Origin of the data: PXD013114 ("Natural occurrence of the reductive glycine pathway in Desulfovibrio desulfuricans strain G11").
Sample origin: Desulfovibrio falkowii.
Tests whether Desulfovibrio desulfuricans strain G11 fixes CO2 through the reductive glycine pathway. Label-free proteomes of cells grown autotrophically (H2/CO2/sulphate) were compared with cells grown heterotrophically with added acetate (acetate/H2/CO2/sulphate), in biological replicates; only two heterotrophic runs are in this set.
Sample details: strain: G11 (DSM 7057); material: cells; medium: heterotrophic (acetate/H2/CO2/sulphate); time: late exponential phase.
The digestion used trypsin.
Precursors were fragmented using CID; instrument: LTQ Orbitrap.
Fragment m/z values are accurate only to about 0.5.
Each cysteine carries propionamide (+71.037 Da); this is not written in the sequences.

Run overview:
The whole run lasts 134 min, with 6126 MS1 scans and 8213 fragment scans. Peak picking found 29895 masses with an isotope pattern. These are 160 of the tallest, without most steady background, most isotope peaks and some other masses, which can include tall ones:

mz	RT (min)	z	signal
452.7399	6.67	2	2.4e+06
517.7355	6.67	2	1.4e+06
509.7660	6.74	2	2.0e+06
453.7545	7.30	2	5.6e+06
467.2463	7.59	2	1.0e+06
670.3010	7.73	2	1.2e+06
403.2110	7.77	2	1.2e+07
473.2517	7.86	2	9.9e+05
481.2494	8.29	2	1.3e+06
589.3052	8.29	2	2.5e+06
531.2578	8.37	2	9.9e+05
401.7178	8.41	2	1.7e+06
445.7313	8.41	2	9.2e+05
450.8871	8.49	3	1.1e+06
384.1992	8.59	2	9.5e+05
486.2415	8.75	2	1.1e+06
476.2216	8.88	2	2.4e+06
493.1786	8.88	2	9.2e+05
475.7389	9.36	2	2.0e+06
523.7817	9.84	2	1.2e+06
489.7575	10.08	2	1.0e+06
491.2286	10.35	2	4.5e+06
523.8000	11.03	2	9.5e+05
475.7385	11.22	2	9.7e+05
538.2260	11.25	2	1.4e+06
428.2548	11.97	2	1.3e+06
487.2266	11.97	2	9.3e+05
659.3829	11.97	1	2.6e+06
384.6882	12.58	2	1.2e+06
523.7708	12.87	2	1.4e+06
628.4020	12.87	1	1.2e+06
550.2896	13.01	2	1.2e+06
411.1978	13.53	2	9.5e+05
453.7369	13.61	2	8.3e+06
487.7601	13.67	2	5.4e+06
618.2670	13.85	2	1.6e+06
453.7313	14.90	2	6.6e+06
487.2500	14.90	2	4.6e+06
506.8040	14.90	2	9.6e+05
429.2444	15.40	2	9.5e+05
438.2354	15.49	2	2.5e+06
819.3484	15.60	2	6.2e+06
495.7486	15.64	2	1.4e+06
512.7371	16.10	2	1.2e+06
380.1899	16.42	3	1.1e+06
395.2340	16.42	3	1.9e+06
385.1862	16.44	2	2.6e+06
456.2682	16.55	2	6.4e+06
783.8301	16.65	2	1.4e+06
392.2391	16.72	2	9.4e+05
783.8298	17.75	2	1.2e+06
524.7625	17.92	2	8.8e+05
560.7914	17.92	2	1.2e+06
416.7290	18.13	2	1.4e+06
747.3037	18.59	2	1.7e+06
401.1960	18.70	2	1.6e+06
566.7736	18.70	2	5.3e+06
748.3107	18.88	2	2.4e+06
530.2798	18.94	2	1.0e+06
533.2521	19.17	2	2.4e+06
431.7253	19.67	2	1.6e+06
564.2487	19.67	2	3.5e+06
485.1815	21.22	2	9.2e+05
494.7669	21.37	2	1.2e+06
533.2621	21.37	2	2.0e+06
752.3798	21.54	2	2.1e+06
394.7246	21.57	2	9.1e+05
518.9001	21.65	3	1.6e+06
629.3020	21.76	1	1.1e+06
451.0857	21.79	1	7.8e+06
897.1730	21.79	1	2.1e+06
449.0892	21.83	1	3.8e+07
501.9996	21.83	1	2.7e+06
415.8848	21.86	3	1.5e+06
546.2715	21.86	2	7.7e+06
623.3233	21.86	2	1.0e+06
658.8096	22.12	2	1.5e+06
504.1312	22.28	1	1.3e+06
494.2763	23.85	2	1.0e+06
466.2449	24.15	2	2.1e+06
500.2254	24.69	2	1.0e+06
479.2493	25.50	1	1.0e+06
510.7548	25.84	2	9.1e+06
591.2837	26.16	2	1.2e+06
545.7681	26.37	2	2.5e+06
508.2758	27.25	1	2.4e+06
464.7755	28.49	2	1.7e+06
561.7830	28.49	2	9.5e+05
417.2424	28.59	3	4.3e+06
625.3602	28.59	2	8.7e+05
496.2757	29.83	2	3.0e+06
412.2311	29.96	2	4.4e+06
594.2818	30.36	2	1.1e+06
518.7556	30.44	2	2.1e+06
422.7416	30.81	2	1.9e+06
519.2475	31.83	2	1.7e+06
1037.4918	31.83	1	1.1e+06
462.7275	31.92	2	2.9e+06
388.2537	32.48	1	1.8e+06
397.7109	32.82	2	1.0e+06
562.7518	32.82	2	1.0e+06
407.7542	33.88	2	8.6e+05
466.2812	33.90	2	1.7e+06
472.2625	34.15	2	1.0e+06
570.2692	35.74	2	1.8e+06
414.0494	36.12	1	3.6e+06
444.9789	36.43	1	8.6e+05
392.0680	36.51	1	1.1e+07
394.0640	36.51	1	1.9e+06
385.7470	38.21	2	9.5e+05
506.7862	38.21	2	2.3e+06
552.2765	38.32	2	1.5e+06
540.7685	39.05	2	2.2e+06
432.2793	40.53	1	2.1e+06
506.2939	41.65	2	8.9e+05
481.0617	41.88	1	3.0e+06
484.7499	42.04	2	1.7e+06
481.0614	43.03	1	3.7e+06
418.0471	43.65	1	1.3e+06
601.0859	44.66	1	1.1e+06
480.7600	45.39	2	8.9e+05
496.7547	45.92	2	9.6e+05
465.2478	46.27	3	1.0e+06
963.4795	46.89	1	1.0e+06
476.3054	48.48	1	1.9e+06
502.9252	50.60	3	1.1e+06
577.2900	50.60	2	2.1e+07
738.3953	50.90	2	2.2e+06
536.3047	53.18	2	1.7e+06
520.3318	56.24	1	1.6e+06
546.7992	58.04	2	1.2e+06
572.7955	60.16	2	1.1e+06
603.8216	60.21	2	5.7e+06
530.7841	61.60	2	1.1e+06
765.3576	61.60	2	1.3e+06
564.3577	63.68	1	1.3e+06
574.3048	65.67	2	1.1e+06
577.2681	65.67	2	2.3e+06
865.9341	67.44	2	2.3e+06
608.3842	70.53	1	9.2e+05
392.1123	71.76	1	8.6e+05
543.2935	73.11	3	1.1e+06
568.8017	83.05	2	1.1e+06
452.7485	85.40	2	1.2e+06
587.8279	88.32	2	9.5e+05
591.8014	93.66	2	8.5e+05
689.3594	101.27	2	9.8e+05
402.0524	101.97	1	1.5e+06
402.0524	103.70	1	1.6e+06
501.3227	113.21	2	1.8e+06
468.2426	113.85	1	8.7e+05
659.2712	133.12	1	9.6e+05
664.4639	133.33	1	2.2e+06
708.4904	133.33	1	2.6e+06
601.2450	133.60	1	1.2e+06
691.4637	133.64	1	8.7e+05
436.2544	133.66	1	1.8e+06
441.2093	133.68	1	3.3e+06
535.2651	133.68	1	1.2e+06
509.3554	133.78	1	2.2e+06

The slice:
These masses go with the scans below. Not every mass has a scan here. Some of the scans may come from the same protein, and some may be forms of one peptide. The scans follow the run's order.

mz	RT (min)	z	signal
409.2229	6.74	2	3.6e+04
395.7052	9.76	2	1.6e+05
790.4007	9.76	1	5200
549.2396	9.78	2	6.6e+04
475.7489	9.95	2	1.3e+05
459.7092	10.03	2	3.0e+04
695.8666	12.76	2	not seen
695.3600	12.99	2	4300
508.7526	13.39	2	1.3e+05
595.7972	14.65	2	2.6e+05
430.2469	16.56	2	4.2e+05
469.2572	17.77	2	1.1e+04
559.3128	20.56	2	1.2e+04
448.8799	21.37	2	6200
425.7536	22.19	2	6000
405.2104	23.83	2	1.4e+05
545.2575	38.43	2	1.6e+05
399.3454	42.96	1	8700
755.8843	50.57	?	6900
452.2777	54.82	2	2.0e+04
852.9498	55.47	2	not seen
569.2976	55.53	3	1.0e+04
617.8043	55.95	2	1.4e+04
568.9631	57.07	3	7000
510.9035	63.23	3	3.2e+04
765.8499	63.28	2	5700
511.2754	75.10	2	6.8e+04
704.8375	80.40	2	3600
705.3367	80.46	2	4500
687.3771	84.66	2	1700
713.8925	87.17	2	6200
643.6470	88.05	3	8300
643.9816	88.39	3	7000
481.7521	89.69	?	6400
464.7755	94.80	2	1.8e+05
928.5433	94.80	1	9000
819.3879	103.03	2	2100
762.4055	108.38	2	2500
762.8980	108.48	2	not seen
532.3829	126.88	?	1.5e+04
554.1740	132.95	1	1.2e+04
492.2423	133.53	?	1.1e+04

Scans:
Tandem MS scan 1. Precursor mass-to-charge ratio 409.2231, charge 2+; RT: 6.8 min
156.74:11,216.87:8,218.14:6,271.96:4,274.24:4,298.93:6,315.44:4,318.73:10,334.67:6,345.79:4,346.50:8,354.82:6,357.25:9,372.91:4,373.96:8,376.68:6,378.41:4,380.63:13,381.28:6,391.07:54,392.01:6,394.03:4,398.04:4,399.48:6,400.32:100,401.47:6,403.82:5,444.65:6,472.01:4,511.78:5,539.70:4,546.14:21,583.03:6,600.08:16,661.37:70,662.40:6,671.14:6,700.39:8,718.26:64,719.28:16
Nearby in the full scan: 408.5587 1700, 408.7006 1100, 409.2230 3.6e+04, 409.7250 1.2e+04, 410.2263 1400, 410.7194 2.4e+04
Sequences that fit: {"VGDTVQAK": 0.99}
From: Small ribosomal subunit protein bS1 (Defa_27700, A0ABQ0ECD6)
Ions assigned:
156.74 → b2
218.14 → y2
271.96 → b3
400.32 → prec-H2O++
472.01 → b5
546.14 → y5
600.08 → b6
661.37 → y6
662.40 → y6 M+1
671.14 → b7
700.39 → y7-H2O
718.26 → y7
719.28 → y7 M+1

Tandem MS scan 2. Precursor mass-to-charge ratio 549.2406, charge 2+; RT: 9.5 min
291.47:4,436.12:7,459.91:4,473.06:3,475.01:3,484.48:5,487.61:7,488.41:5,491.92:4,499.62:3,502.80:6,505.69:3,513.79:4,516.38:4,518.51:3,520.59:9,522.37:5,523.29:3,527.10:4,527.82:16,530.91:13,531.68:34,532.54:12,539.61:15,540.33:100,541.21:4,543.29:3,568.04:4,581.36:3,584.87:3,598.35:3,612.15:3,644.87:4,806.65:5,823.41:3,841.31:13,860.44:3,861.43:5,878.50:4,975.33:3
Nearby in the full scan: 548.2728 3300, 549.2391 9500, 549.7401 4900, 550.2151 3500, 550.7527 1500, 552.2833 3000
Sequences that fit: {"QKFEESENS": 0.75}
From: Small ribosomal subunit protein bS1 (Defa_27700, A0ABQ0ECD6), if the peptide is right
Ions assigned:
436.12 → y4
516.38 → b4-NH3
540.33 → prec-H2O++
823.41 → y7-H2O
841.31 → y7
860.44 → b7-H2O
861.43 → b7-NH3
878.50 → b7
975.33 → b8-NH3

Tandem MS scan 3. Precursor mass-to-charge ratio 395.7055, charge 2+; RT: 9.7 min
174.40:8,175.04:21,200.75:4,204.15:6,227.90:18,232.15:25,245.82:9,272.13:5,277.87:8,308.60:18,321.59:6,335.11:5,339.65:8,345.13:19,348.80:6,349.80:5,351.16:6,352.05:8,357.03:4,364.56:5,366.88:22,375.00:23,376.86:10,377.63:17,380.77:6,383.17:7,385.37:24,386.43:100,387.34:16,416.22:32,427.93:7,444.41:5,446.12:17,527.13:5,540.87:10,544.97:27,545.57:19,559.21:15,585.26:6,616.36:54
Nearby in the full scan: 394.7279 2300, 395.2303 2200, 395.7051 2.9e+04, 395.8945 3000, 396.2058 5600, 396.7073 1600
Sequences that fit: {"SSAEALGR": 0.99}
From: Substrate-binding domain-containing protein (Defa_04220, A0ABQ0E5D1)
Ions assigned:
175.04 → b2 or y1
227.90 → b3-H2O
232.15 → y2
245.82 → b3
308.60 → y6++
345.13 → y3
357.03 → b4-H2O
375.00 → b4
386.43 → prec-H2O++
416.22 → y4
446.12 → b5
527.13 → y5-H2O
559.21 → b6
616.36 → y6

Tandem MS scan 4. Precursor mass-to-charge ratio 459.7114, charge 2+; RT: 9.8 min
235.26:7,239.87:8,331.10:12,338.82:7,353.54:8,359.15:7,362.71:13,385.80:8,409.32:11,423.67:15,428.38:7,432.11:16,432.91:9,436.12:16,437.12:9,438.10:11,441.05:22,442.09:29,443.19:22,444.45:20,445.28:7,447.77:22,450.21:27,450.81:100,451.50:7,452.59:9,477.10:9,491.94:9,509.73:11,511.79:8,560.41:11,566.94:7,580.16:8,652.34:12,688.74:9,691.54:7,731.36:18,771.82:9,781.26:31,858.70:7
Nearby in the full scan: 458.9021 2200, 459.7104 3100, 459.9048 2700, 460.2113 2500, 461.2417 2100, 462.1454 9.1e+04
Sequences that fit: {"HPNEMYK": 0.90}
From: Small ribosomal subunit protein bS1 (Defa_27700, A0ABQ0ECD6)
Ions assigned:
331.10 → b3-H2O
441.05 → y3
450.81 → prec-H2O++
781.26 → y6

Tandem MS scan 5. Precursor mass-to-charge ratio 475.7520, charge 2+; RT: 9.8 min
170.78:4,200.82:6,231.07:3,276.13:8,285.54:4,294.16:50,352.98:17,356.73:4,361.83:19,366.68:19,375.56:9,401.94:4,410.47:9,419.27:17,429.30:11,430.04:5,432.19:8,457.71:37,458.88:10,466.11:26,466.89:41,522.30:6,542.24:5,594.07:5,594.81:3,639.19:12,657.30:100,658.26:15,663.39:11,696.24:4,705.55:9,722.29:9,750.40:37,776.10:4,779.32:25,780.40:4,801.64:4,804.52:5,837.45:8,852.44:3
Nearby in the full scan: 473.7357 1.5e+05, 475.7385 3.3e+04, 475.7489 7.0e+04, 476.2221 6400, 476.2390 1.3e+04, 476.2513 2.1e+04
Sequences that fit: {"IDQGKDFK": 0.99}
From: C-GCAxxG-C-C family (Seleno)protein (Defa_00360, A0ABQ0E491)
Ions assigned:
276.13 → y2-H2O
294.16 → y2
361.83 → y6++
419.27 → y7++
466.89 → prec-H2O++
542.24 → b5
639.19 → b6-H2O
657.30 → b6
658.26 → b6 M+1
722.29 → y6
804.52 → b7
837.45 → y7

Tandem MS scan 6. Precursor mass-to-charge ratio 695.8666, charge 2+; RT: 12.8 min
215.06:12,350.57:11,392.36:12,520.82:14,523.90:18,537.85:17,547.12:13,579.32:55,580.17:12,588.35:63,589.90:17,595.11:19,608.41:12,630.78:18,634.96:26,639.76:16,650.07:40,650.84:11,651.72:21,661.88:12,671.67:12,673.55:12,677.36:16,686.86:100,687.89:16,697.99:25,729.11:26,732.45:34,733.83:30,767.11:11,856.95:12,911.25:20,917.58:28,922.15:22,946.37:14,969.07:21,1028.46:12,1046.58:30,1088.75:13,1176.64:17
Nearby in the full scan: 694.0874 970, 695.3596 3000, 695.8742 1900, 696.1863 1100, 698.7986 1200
Sequences that fit: {"TLEEGQTVEGKAK at M+1": 0.65}
From: Small ribosomal subunit protein bS1 (Defa_27700, A0ABQ0ECD6), if the peptide is right
Ions assigned:
215.06 → b2
523.90 → y10++
579.32 → y11-H2O++
588.35 → y11++
686.86 → prec-H2O++
732.45 → y7
917.58 → y9
1046.58 → y10

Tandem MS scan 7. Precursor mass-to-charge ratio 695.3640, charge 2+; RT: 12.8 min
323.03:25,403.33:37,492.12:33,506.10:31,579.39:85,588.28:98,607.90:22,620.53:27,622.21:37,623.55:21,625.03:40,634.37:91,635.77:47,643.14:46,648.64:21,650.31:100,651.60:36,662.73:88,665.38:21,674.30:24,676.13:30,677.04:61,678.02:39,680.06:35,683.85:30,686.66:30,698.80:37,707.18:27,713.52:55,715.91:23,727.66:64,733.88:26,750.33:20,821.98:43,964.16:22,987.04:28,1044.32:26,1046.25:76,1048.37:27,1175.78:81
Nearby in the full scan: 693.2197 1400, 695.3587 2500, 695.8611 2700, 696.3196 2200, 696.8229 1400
Sequences that fit: {"TLEEGQTVEGKAK": 0.90}
From: Small ribosomal subunit protein bS1 (Defa_27700, A0ABQ0ECD6)
Ions assigned:
403.33 → y4
588.28 → y11++
686.66 → prec-H2O++
1044.32 → b10
1175.78 → y11

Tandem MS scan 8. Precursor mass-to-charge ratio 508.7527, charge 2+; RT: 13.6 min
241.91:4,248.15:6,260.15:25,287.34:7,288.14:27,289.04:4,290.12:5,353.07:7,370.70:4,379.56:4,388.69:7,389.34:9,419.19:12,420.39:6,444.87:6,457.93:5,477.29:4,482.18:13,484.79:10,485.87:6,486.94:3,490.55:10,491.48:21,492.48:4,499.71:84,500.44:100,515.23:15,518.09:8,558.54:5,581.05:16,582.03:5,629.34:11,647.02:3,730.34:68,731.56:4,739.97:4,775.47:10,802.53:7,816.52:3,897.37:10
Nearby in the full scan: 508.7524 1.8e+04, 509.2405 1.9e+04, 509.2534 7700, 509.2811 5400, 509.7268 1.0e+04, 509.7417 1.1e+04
Sequences that fit: {"QIQEVEDR": 0.99}
From: Small ribosomal subunit protein bS1 (Defa_27700, A0ABQ0ECD6)
Ions assigned:
290.12 → y2
419.19 → y3
444.87 → y7++
482.18 → b4-NH3
499.71 → prec-H2O++
629.34 → y5-H2O
775.47 → y6

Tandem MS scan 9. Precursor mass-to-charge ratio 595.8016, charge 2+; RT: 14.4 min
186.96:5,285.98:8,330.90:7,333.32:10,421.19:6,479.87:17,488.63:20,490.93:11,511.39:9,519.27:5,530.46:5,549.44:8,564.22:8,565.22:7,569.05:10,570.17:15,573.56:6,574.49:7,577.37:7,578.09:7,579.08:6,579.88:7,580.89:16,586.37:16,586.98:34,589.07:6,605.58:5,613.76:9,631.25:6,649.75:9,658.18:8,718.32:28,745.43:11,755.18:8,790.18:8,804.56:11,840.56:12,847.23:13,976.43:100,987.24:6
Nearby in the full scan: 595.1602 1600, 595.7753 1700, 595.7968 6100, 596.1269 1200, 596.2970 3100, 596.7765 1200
Sequences that fit: {"TLEEGQTVEGK": 0.99}
From: Small ribosomal subunit protein bS1 (Defa_27700, A0ABQ0ECD6)
Ions assigned:
333.32 → y3
479.87 → y9-H2O++
488.63 → y9++
586.98 → prec-H2O++
658.18 → b6
718.32 → y7
840.56 → b8-H2O
847.23 → y8
976.43 → y9
987.24 → b9

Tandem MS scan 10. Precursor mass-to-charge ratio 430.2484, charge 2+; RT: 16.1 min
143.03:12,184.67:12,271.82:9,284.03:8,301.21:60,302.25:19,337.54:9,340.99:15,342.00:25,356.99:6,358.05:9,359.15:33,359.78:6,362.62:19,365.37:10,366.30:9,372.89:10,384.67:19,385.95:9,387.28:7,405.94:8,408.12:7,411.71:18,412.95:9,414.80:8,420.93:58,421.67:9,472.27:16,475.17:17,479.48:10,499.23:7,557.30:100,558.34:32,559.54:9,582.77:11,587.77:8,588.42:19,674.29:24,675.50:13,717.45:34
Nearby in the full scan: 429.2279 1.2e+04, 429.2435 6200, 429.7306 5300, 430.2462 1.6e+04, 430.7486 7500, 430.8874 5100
Sequences that fit: {"AAEIINTK": 0.65}
From: C-GCAxxG-C-C family (Seleno)protein (Defa_00360, A0ABQ0E491), if the peptide is right
Ions assigned:
143.03 → b2
359.15 → y6++
420.93 → prec-H2O++
475.17 → y4
588.42 → y5
717.45 → y6

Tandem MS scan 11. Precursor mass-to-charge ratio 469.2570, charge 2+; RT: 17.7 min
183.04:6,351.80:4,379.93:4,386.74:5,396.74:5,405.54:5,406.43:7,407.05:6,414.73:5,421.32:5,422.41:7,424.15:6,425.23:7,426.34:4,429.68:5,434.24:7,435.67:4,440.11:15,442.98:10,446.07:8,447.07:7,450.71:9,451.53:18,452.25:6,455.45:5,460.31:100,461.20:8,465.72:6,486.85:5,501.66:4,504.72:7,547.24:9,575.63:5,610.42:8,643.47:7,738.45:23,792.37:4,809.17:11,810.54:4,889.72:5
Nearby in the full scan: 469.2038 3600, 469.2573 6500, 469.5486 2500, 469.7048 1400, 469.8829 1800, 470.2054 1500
Sequences that fit: {"KAYALTDR": 0.75}
From: Substrate-binding domain-containing protein (Defa_04220, A0ABQ0E5D1), if the peptide is right
Ions assigned:
183.04 → b2-NH3
434.24 → b4
460.31 → prec-H2O++
547.24 → b5
738.45 → y6
792.37 → y7-NH3
809.17 → y7

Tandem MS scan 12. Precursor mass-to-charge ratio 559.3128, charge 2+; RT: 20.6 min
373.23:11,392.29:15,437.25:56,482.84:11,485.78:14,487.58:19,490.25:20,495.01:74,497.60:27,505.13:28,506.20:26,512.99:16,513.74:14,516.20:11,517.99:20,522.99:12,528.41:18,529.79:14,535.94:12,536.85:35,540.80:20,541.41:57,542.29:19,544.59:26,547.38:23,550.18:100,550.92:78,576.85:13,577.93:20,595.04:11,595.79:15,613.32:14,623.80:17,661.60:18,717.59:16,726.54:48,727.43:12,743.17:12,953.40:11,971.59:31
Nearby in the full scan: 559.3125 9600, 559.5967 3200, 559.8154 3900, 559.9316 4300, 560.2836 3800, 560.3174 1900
Sequences that fit: {"EDRVILSGTK": 0.99}
From: Sulfate adenylyltransferase (sat, A0ABQ0EAQ0)
Ions assigned:
373.23 → a3
392.29 → y4
437.25 → y8++
495.01 → y9++
550.18 → prec-H2O++
613.32 → b5
717.59 → y7
726.54 → b6
727.43 → b6 M+1
971.59 → b9

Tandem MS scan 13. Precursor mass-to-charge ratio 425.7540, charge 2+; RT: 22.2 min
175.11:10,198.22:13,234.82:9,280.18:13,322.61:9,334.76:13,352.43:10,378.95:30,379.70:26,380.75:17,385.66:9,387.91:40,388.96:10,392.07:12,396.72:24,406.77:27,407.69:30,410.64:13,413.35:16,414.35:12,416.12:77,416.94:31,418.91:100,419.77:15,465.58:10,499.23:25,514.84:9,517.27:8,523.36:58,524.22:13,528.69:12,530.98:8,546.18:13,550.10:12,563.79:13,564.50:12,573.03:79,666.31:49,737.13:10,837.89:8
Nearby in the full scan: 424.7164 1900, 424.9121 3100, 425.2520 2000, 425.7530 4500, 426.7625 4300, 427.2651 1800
Sequences that fit: {"IADYKLK": 0.45}
From: Substrate-binding domain-containing protein (Defa_04220, A0ABQ0E5D1), if the peptide is right
Ions assigned:
666.31 → y5

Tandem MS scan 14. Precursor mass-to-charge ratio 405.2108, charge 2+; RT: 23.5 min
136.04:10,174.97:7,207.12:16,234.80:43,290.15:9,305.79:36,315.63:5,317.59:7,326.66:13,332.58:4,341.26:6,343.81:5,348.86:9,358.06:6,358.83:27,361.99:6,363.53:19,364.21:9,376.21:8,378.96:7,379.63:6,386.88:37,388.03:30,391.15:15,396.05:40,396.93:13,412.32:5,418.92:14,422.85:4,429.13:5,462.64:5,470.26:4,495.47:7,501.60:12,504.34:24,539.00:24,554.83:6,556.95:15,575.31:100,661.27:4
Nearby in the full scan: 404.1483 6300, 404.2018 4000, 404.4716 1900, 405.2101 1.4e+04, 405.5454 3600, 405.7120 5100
Sequences that fit: {"AYALTDR": 0.98}
From: Substrate-binding domain-containing protein (Defa_04220, A0ABQ0E5D1)
Ions assigned:
136.04 → imm(Y)
174.97 → y1
207.12 → a2
234.80 → b2
290.15 → y2
305.79 → b3
391.15 → y3
396.05 → prec-H2O++
418.92 → b4
504.34 → y4
575.31 → y5

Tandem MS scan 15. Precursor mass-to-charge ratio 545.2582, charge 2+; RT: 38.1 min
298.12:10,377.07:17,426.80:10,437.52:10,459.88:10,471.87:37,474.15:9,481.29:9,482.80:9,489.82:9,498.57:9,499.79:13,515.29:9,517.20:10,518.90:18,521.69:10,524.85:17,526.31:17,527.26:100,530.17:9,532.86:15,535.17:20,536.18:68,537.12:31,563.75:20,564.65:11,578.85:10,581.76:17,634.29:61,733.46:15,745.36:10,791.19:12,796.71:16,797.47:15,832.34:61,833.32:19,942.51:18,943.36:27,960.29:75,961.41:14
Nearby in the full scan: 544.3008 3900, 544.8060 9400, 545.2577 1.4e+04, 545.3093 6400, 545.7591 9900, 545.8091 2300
Sequences that fit: {"EYYSGLTEK": 0.99}
From: Sulfate adenylyltransferase (sat, A0ABQ0EAQ0)
Ions assigned:
377.07 → y3
471.87 → y8-H2O++
536.18 → prec-H2O++
634.29 → y6
942.51 → y8-H2O
943.36 → b8
960.29 → y8
961.41 → y8 M+1

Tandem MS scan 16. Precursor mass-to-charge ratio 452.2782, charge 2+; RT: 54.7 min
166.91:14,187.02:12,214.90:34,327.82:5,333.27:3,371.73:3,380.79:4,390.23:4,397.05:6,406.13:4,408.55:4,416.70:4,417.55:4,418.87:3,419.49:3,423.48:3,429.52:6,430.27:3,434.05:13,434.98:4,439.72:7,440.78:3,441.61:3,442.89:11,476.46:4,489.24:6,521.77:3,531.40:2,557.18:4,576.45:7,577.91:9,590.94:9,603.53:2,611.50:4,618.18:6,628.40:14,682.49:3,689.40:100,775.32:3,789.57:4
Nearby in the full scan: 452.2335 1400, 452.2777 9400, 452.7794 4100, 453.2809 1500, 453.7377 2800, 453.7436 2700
Sequences that fit: {"TILSAASIK": 0.98}
From: RNA-binding protein KhpA (khpA, A0ABQ0E595)
Ions assigned:
187.02 → a2
214.90 → b2
397.05 → b4-H2O
442.89 → prec-H2O++
489.24 → y5
557.18 → b6
689.40 → y7

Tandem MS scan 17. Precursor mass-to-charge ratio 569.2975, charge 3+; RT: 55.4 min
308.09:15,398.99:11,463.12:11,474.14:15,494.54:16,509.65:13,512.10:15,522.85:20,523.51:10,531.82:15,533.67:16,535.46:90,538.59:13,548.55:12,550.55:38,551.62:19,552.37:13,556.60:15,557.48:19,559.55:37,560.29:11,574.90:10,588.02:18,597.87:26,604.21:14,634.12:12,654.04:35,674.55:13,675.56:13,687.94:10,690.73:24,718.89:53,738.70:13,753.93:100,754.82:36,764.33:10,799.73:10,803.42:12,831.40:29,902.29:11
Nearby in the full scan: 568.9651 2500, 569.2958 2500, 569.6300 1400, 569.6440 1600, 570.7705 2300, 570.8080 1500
Sequences that fit: {"TPAEIYKEGQEIQAK at M+1": 0.50}
From: Small ribosomal subunit protein bS1 (Defa_27700, A0ABQ0ECD6), if the peptide is right
Ions assigned:
398.99 → b4 or y10+++
512.10 → b5
535.46 → y14+++
550.55 → b10-H2O++
559.55 → b10++
654.04 → y11++
753.93 → y13++
803.42 → b7
902.29 → y8

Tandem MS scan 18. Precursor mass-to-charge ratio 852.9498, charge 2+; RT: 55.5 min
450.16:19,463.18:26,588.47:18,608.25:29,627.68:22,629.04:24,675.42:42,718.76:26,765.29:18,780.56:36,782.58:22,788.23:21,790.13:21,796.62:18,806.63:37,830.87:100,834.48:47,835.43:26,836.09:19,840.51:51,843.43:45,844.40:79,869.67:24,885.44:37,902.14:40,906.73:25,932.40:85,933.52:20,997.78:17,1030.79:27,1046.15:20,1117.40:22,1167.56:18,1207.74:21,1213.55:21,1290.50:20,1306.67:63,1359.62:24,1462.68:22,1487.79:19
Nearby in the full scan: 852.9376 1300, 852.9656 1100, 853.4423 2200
Sequences that fit: {"TPAEIYKEGQEIQAK": 0.90}
From: Small ribosomal subunit protein bS1 (Defa_27700, A0ABQ0ECD6)
Ions assigned:
588.47 → y5 or y10-H2O++
675.42 → b6
718.76 → y12++
902.14 → y8
932.40 → b8
933.52 → b8 M+1
1117.40 → b10
1306.67 → y11
1359.62 → b12
1487.79 → b13

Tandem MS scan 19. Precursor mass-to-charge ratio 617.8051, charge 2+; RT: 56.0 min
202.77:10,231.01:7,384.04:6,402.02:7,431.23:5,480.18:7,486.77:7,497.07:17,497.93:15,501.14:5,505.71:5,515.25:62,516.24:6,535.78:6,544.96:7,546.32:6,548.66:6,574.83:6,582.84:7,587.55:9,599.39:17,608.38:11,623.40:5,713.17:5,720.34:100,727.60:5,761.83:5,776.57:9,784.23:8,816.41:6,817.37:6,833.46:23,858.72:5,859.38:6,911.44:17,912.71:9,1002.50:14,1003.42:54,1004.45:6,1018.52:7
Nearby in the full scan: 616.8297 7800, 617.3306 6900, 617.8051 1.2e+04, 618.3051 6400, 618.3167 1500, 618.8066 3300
Sequences that fit: {"SEGQIPTAEFR": 0.99}
From: Small ribosomal subunit protein bS1 (Defa_27700, A0ABQ0ECD6)
Ions assigned:
384.04 → b4-H2O
402.02 → b4
497.07 → b5-H2O
515.25 → b5
516.24 → b5 M+1
623.40 → y5
720.34 → y6
784.23 → b8
816.41 → y7-NH3
833.46 → y7
1018.52 → y9

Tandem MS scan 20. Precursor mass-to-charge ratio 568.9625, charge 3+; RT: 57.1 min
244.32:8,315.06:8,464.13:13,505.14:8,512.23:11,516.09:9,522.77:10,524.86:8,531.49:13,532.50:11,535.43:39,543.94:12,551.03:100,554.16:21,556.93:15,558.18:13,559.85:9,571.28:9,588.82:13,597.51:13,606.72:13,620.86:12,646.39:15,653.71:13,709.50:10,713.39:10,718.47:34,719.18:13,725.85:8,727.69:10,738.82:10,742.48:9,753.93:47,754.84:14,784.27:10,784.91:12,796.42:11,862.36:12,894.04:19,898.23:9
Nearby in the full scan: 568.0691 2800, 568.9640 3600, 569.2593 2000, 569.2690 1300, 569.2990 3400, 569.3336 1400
Sequences that fit: {"TPAEIYKEGQEIQAK": 0.90}
From: Small ribosomal subunit protein bS1 (Defa_27700, A0ABQ0ECD6)
Ions assigned:
512.23 → b5
516.09 → y9++
535.43 → y14+++
571.28 → y5-NH3
597.51 → y10++
653.71 → y11++
718.47 → y12++
753.93 → y13++

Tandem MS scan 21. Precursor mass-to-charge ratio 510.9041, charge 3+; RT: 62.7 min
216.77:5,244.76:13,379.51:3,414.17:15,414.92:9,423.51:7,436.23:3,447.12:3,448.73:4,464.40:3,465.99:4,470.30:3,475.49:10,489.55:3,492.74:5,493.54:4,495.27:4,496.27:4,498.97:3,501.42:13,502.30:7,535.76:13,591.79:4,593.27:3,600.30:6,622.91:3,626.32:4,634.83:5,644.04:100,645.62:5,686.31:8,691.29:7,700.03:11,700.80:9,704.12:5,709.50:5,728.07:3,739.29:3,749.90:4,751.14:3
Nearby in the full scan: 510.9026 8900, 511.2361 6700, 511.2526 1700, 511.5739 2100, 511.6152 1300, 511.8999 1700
Sequences that fit: {"MLSEGADVPDHFGR": 0.99}
From: Sulfate adenylyltransferase (sat, A0ABQ0EAQ0)
Ions assigned:
414.17 → y7++
535.76 → y10++
600.30 → y11++
644.04 → y12++

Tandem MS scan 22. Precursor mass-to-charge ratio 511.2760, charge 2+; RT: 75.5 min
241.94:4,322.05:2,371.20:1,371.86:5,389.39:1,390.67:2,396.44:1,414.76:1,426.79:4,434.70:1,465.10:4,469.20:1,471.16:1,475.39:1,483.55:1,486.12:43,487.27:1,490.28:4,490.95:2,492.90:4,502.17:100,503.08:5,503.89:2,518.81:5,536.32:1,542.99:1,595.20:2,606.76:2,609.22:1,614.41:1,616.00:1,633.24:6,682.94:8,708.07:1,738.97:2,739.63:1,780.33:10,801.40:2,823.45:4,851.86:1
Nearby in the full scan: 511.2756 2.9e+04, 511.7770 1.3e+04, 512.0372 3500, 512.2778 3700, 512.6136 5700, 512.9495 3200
Sequences that fit: {"QLFFPNAGK": 0.95}
From: Substrate-binding domain-containing protein (Defa_04220, A0ABQ0E5D1)
Ions assigned:
241.94 → b2
486.12 → y5
487.27 → y5 M+1
502.17 → prec-H2O++
780.33 → y7

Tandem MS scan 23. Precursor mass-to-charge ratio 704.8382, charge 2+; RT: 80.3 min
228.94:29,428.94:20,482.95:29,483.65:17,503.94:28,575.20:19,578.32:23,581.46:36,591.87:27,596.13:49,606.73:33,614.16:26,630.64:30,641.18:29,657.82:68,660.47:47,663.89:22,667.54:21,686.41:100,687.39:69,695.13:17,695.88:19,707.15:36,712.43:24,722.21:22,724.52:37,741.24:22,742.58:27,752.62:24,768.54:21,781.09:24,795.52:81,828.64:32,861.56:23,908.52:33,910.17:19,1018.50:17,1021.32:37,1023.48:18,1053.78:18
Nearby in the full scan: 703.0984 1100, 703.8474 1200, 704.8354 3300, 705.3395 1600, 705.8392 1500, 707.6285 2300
Sequences that fit: {"GDGGTLLDVNEYR": 0.90}
From: succinate dehydrogenase (Defa_08050, A0ABQ0E6N5)
Ions assigned:
581.46 → y4
667.54 → y12-H2O++
695.88 → prec-H2O++
795.52 → y6
828.64 → b9
908.52 → y7
1021.32 → y8

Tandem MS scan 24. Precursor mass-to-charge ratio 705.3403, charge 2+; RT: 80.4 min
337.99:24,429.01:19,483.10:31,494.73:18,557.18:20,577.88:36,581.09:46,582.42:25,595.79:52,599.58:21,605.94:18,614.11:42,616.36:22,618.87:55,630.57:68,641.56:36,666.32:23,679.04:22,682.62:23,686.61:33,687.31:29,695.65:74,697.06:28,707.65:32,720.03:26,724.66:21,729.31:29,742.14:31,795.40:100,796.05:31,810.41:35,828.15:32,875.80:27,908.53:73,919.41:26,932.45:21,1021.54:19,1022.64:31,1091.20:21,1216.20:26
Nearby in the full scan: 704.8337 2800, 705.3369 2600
Sequences that fit: {"GDGGTLLDVNEYR at M+1": 0.99}
From: succinate dehydrogenase (Defa_08050, A0ABQ0E6N5)
Ions assigned:
337.99 → y2
483.10 → b6-H2O
581.09 → y4
614.11 → b7
618.87 → y11++
695.65 → prec-H2O++
729.31 → b8
795.40 → y6
828.15 → b9
908.53 → y7
1021.54 → y8

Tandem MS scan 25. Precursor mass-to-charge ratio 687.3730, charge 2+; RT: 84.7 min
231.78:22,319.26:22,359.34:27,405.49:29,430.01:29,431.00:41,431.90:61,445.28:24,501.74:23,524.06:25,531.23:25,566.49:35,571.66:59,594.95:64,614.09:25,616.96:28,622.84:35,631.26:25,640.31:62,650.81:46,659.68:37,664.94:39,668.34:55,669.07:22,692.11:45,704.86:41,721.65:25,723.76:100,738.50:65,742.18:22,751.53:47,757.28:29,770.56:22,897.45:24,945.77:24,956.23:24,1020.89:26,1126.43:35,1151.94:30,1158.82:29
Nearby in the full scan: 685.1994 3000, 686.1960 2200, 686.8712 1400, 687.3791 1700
Sequences that fit: {"LGGNSLAETIVSGR": 0.90}
From: succinate dehydrogenase (Defa_08050, A0ABQ0E6N5)
Ions assigned:
319.26 → y3
531.23 → y5
631.26 → y13++
742.18 → b8
945.77 → y9

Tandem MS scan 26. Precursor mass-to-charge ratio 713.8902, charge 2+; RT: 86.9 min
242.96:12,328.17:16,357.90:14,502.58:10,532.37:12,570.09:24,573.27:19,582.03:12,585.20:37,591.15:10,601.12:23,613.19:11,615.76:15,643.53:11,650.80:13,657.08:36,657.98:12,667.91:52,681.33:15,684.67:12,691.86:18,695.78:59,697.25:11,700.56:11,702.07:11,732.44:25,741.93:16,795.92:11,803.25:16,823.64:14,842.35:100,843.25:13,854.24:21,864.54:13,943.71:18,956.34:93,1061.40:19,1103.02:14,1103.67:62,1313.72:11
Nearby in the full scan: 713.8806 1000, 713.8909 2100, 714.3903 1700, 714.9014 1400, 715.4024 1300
Sequences that fit: {"LPIFNPGDAAQGVK": 0.90}
From: C-GCAxxG-C-C family (Seleno)protein (Defa_00360, A0ABQ0E491)
Ions assigned:
573.27 → y6
585.20 → b5
657.08 → y13++
842.35 → y9
843.25 → y9 M+1
854.24 → b8
956.34 → y10
1103.67 → y11
1313.72 → y13

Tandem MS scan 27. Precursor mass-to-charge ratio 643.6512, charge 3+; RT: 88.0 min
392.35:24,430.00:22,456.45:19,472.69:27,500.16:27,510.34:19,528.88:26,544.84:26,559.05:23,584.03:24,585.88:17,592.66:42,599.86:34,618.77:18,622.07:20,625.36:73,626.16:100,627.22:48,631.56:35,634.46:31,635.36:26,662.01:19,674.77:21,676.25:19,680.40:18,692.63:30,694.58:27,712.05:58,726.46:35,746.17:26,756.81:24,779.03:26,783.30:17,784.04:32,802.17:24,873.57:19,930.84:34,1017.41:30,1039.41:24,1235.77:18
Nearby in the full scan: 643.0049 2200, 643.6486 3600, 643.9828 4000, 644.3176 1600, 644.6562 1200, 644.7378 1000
Sequences that fit: {"EFHSGPQESGQSLGDLLK": 0.90}
From: Small ribosomal subunit protein bS1 (Defa_27700, A0ABQ0ECD6)
Ions assigned:
392.35 → b7++
500.16 → b9++ or y10-H2O++
528.88 → b10++
592.66 → b11++
692.63 → b13++
779.03 → b15++
783.30 → b7
873.57 → y8
1017.41 → y10

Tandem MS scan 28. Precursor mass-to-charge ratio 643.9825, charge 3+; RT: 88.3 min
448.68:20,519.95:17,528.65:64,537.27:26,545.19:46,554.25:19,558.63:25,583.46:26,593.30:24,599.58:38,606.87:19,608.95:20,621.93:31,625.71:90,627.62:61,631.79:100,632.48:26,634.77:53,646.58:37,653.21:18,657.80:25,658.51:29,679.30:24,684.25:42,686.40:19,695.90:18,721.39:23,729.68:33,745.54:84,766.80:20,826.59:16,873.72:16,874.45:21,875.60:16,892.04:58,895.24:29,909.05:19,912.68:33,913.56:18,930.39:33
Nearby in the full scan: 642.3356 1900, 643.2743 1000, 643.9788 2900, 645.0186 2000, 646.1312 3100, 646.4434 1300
Sequences that fit: {"EFHSGPQESGQSLGDLLK at M+1": 0.98}
From: Small ribosomal subunit protein bS1 (Defa_27700, A0ABQ0ECD6)
Ions assigned:
519.95 → b10-H2O++
528.65 → b10++
545.19 → y5
658.51 → y6
686.40 → y13++
721.39 → b14++
745.54 → y7
873.72 → y8
892.04 → b17++

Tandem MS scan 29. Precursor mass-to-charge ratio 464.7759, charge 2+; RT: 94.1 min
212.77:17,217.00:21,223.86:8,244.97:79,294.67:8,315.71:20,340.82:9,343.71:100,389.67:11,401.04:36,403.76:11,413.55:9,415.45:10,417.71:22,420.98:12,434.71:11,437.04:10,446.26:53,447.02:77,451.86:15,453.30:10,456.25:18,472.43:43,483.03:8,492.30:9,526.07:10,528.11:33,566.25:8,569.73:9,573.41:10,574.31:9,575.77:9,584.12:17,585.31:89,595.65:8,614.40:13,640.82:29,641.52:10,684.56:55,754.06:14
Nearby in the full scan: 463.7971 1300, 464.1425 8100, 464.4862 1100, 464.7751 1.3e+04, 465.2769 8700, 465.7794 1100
Sequences that fit: {"DEVLAILR": 0.99}
From: Sulfate adenylyltransferase (sat, A0ABQ0EAQ0)
Ions assigned:
217.00 → a2
244.97 → b2
401.04 → y3
472.43 → y4
528.11 → b5
585.31 → y5
684.56 → y6

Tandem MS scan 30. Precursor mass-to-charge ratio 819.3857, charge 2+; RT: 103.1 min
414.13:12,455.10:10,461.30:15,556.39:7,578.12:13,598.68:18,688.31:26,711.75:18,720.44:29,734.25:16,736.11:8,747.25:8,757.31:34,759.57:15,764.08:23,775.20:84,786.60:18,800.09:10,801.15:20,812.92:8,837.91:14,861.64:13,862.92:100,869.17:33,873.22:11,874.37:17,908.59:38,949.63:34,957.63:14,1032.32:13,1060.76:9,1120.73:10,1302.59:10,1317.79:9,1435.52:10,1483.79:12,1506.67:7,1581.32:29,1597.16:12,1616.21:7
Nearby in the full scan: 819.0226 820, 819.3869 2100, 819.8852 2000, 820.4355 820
Sequences that fit: {"FEDWWVSPSTQQK": 0.90}
From: Substrate-binding domain-containing protein (Defa_04220, A0ABQ0E5D1)
Ions assigned:
578.12 → b4
688.31 → y6
736.11 → a5
747.25 → b5-NH3
764.08 → b5
775.20 → y7
874.37 → y8

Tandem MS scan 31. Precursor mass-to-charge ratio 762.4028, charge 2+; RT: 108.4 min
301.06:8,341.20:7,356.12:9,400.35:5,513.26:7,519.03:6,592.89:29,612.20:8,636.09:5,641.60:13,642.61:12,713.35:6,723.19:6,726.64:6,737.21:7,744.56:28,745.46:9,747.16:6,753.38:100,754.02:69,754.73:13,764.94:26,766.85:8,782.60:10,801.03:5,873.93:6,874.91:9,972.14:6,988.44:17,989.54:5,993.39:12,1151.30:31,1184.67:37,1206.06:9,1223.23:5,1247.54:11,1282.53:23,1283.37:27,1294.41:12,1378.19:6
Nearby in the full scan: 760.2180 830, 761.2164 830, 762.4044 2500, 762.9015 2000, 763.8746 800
Sequences that fit: {"QIMYNDFVIVGPK": 0.99}
From: Substrate-binding domain-containing protein (Defa_04220, A0ABQ0E5D1)
Ions assigned:
301.06 → y3
356.12 → b3-NH3
400.35 → y4
513.26 → y5
519.03 → b4-NH3
612.20 → y6
641.60 → y11++
737.21 → a6
747.16 → b6-H2O
753.38 → prec-H2O++
988.44 → y9
989.54 → y9 M+1
993.39 → b8-H2O
1151.30 → y10
1282.53 → y11

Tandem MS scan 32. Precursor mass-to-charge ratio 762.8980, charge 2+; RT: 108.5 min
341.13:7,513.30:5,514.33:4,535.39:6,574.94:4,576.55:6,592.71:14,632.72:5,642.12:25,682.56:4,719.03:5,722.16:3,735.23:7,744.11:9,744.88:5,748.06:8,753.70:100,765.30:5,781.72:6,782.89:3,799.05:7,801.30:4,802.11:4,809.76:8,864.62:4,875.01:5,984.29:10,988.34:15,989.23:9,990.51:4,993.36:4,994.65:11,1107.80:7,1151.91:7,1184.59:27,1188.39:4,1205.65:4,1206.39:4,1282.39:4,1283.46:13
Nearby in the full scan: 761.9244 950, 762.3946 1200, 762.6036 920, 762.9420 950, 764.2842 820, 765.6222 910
Sequences that fit: {"QLVPDPWQDISAR": 0.45, "QIMYNDFVIVGPK at M+1": 0.20}
From: Small ribosomal subunit protein bS1 (Defa_27700, A0ABQ0ECD6), if the peptide is right
Ions assigned (best match):
341.13 → b3
592.71 → y10++
642.12 → y11++
753.70 → prec-H2O++
1184.59 → y10
1283.46 → y11

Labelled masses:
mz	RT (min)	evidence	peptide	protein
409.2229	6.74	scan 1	VGDTVQAK	Small ribosomal subunit protein bS1 (A0ABQ0ECD6)
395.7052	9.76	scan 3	SSAEALGR	Substrate-binding domain-containing protein (A0ABQ0E5D1)
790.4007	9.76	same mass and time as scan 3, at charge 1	SSAEALGR	Substrate-binding domain-containing protein (A0ABQ0E5D1)
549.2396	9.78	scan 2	QKFEESENS (uncertain)	Small ribosomal subunit protein bS1 (A0ABQ0ECD6), if the peptide is right
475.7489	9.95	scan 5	IDQGKDFK	C-GCAxxG-C-C family (Seleno)protein (A0ABQ0E491)
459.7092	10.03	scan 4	HPNEMYK	Small ribosomal subunit protein bS1 (A0ABQ0ECD6)
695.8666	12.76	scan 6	TLEEGQTVEGKAK at M+1 (uncertain)	Small ribosomal subunit protein bS1 (A0ABQ0ECD6), if the peptide is right
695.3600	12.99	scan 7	TLEEGQTVEGKAK	Small ribosomal subunit protein bS1 (A0ABQ0ECD6)
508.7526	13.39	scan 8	QIQEVEDR	Small ribosomal subunit protein bS1 (A0ABQ0ECD6)
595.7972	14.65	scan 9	TLEEGQTVEGK	Small ribosomal subunit protein bS1 (A0ABQ0ECD6)
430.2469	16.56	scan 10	AAEIINTK (uncertain)	C-GCAxxG-C-C family (Seleno)protein (A0ABQ0E491), if the peptide is right
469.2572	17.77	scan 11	KAYALTDR (uncertain)	Substrate-binding domain-containing protein (A0ABQ0E5D1), if the peptide is right
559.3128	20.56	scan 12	EDRVILSGTK	sat
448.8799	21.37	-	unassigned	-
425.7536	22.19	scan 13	IADYKLK (only a guess)	Substrate-binding domain-containing protein (A0ABQ0E5D1), if the peptide is right
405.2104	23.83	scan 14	AYALTDR	Substrate-binding domain-containing protein (A0ABQ0E5D1)
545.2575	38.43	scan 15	EYYSGLTEK	sat
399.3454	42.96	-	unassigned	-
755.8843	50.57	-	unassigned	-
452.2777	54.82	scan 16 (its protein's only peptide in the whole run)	TILSAASIK	khpA (rests on one peptide)
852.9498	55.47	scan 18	TPAEIYKEGQEIQAK	Small ribosomal subunit protein bS1 (A0ABQ0ECD6)
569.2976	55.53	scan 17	TPAEIYKEGQEIQAK at M+1 (uncertain)	Small ribosomal subunit protein bS1 (A0ABQ0ECD6), if the peptide is right
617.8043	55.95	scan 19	SEGQIPTAEFR	Small ribosomal subunit protein bS1 (A0ABQ0ECD6)
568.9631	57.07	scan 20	TPAEIYKEGQEIQAK	Small ribosomal subunit protein bS1 (A0ABQ0ECD6)
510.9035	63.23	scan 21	MLSEGADVPDHFGR	sat
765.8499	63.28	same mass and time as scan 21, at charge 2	MLSEGADVPDHFGR	sat
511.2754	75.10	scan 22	QLFFPNAGK	Substrate-binding domain-containing protein (A0ABQ0E5D1)
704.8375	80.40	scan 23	GDGGTLLDVNEYR	succinate dehydrogenase (A0ABQ0E6N5)
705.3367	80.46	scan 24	GDGGTLLDVNEYR at M+1	succinate dehydrogenase (A0ABQ0E6N5)
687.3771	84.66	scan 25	LGGNSLAETIVSGR	succinate dehydrogenase (A0ABQ0E6N5)
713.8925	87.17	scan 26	LPIFNPGDAAQGVK	C-GCAxxG-C-C family (Seleno)protein (A0ABQ0E491)
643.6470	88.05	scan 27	EFHSGPQESGQSLGDLLK	Small ribosomal subunit protein bS1 (A0ABQ0ECD6)
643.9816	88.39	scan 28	EFHSGPQESGQSLGDLLK at M+1	Small ribosomal subunit protein bS1 (A0ABQ0ECD6)
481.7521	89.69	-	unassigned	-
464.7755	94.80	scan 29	DEVLAILR	sat
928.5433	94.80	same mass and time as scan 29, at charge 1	DEVLAILR	sat
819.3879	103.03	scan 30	FEDWWVSPSTQQK	Substrate-binding domain-containing protein (A0ABQ0E5D1)
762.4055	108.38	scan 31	QIMYNDFVIVGPK	Substrate-binding domain-containing protein (A0ABQ0E5D1)
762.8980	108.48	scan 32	QLVPDPWQDISAR (only a guess)	Small ribosomal subunit protein bS1 (A0ABQ0ECD6), if the peptide is right
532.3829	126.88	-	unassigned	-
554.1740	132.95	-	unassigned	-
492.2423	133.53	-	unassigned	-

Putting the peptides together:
- Scans 1, 4, 7, 8, 9, 18, 19, 20, 27 and 28: 8 peptides of Small ribosomal subunit protein bS1 (Defa_27700, A0ABQ0ECD6). These scans cover residues 55-65, 199-211, 415-429, 501-515, 532-539 and 544-561 of its 570 residues. Scans 2, 6, 17 and 32 may belong here too.
- Scans 3, 14, 22, 30 and 31: 5 peptides of Substrate-binding domain-containing protein (Defa_04220, A0ABQ0E5D1). These scans cover residues 102-114, 124-131, 188-194, 245-257 and 267-275 of its 275 residues. Scans 11 and 13 may belong here too.
- Scans 5 and 26: 2 peptides of C-GCAxxG-C-C family (Seleno)protein (Defa_00360, A0ABQ0E491). These scans cover residues 153-166 and 222-229 of its 279 residues. Scan 10 may belong here too.
- Scans 12, 15, 21 and 29: 4 peptides of Sulfate adenylyltransferase (sat, A0ABQ0EAQ0). These scans cover residues 366-375 and 379-409 of its 423 residues.
- Scans 23, 24 and 25: 2 peptides of succinate dehydrogenase (Defa_08050, A0ABQ0E6N5). These scans cover residues 274-286 and 406-419 of its 618 residues.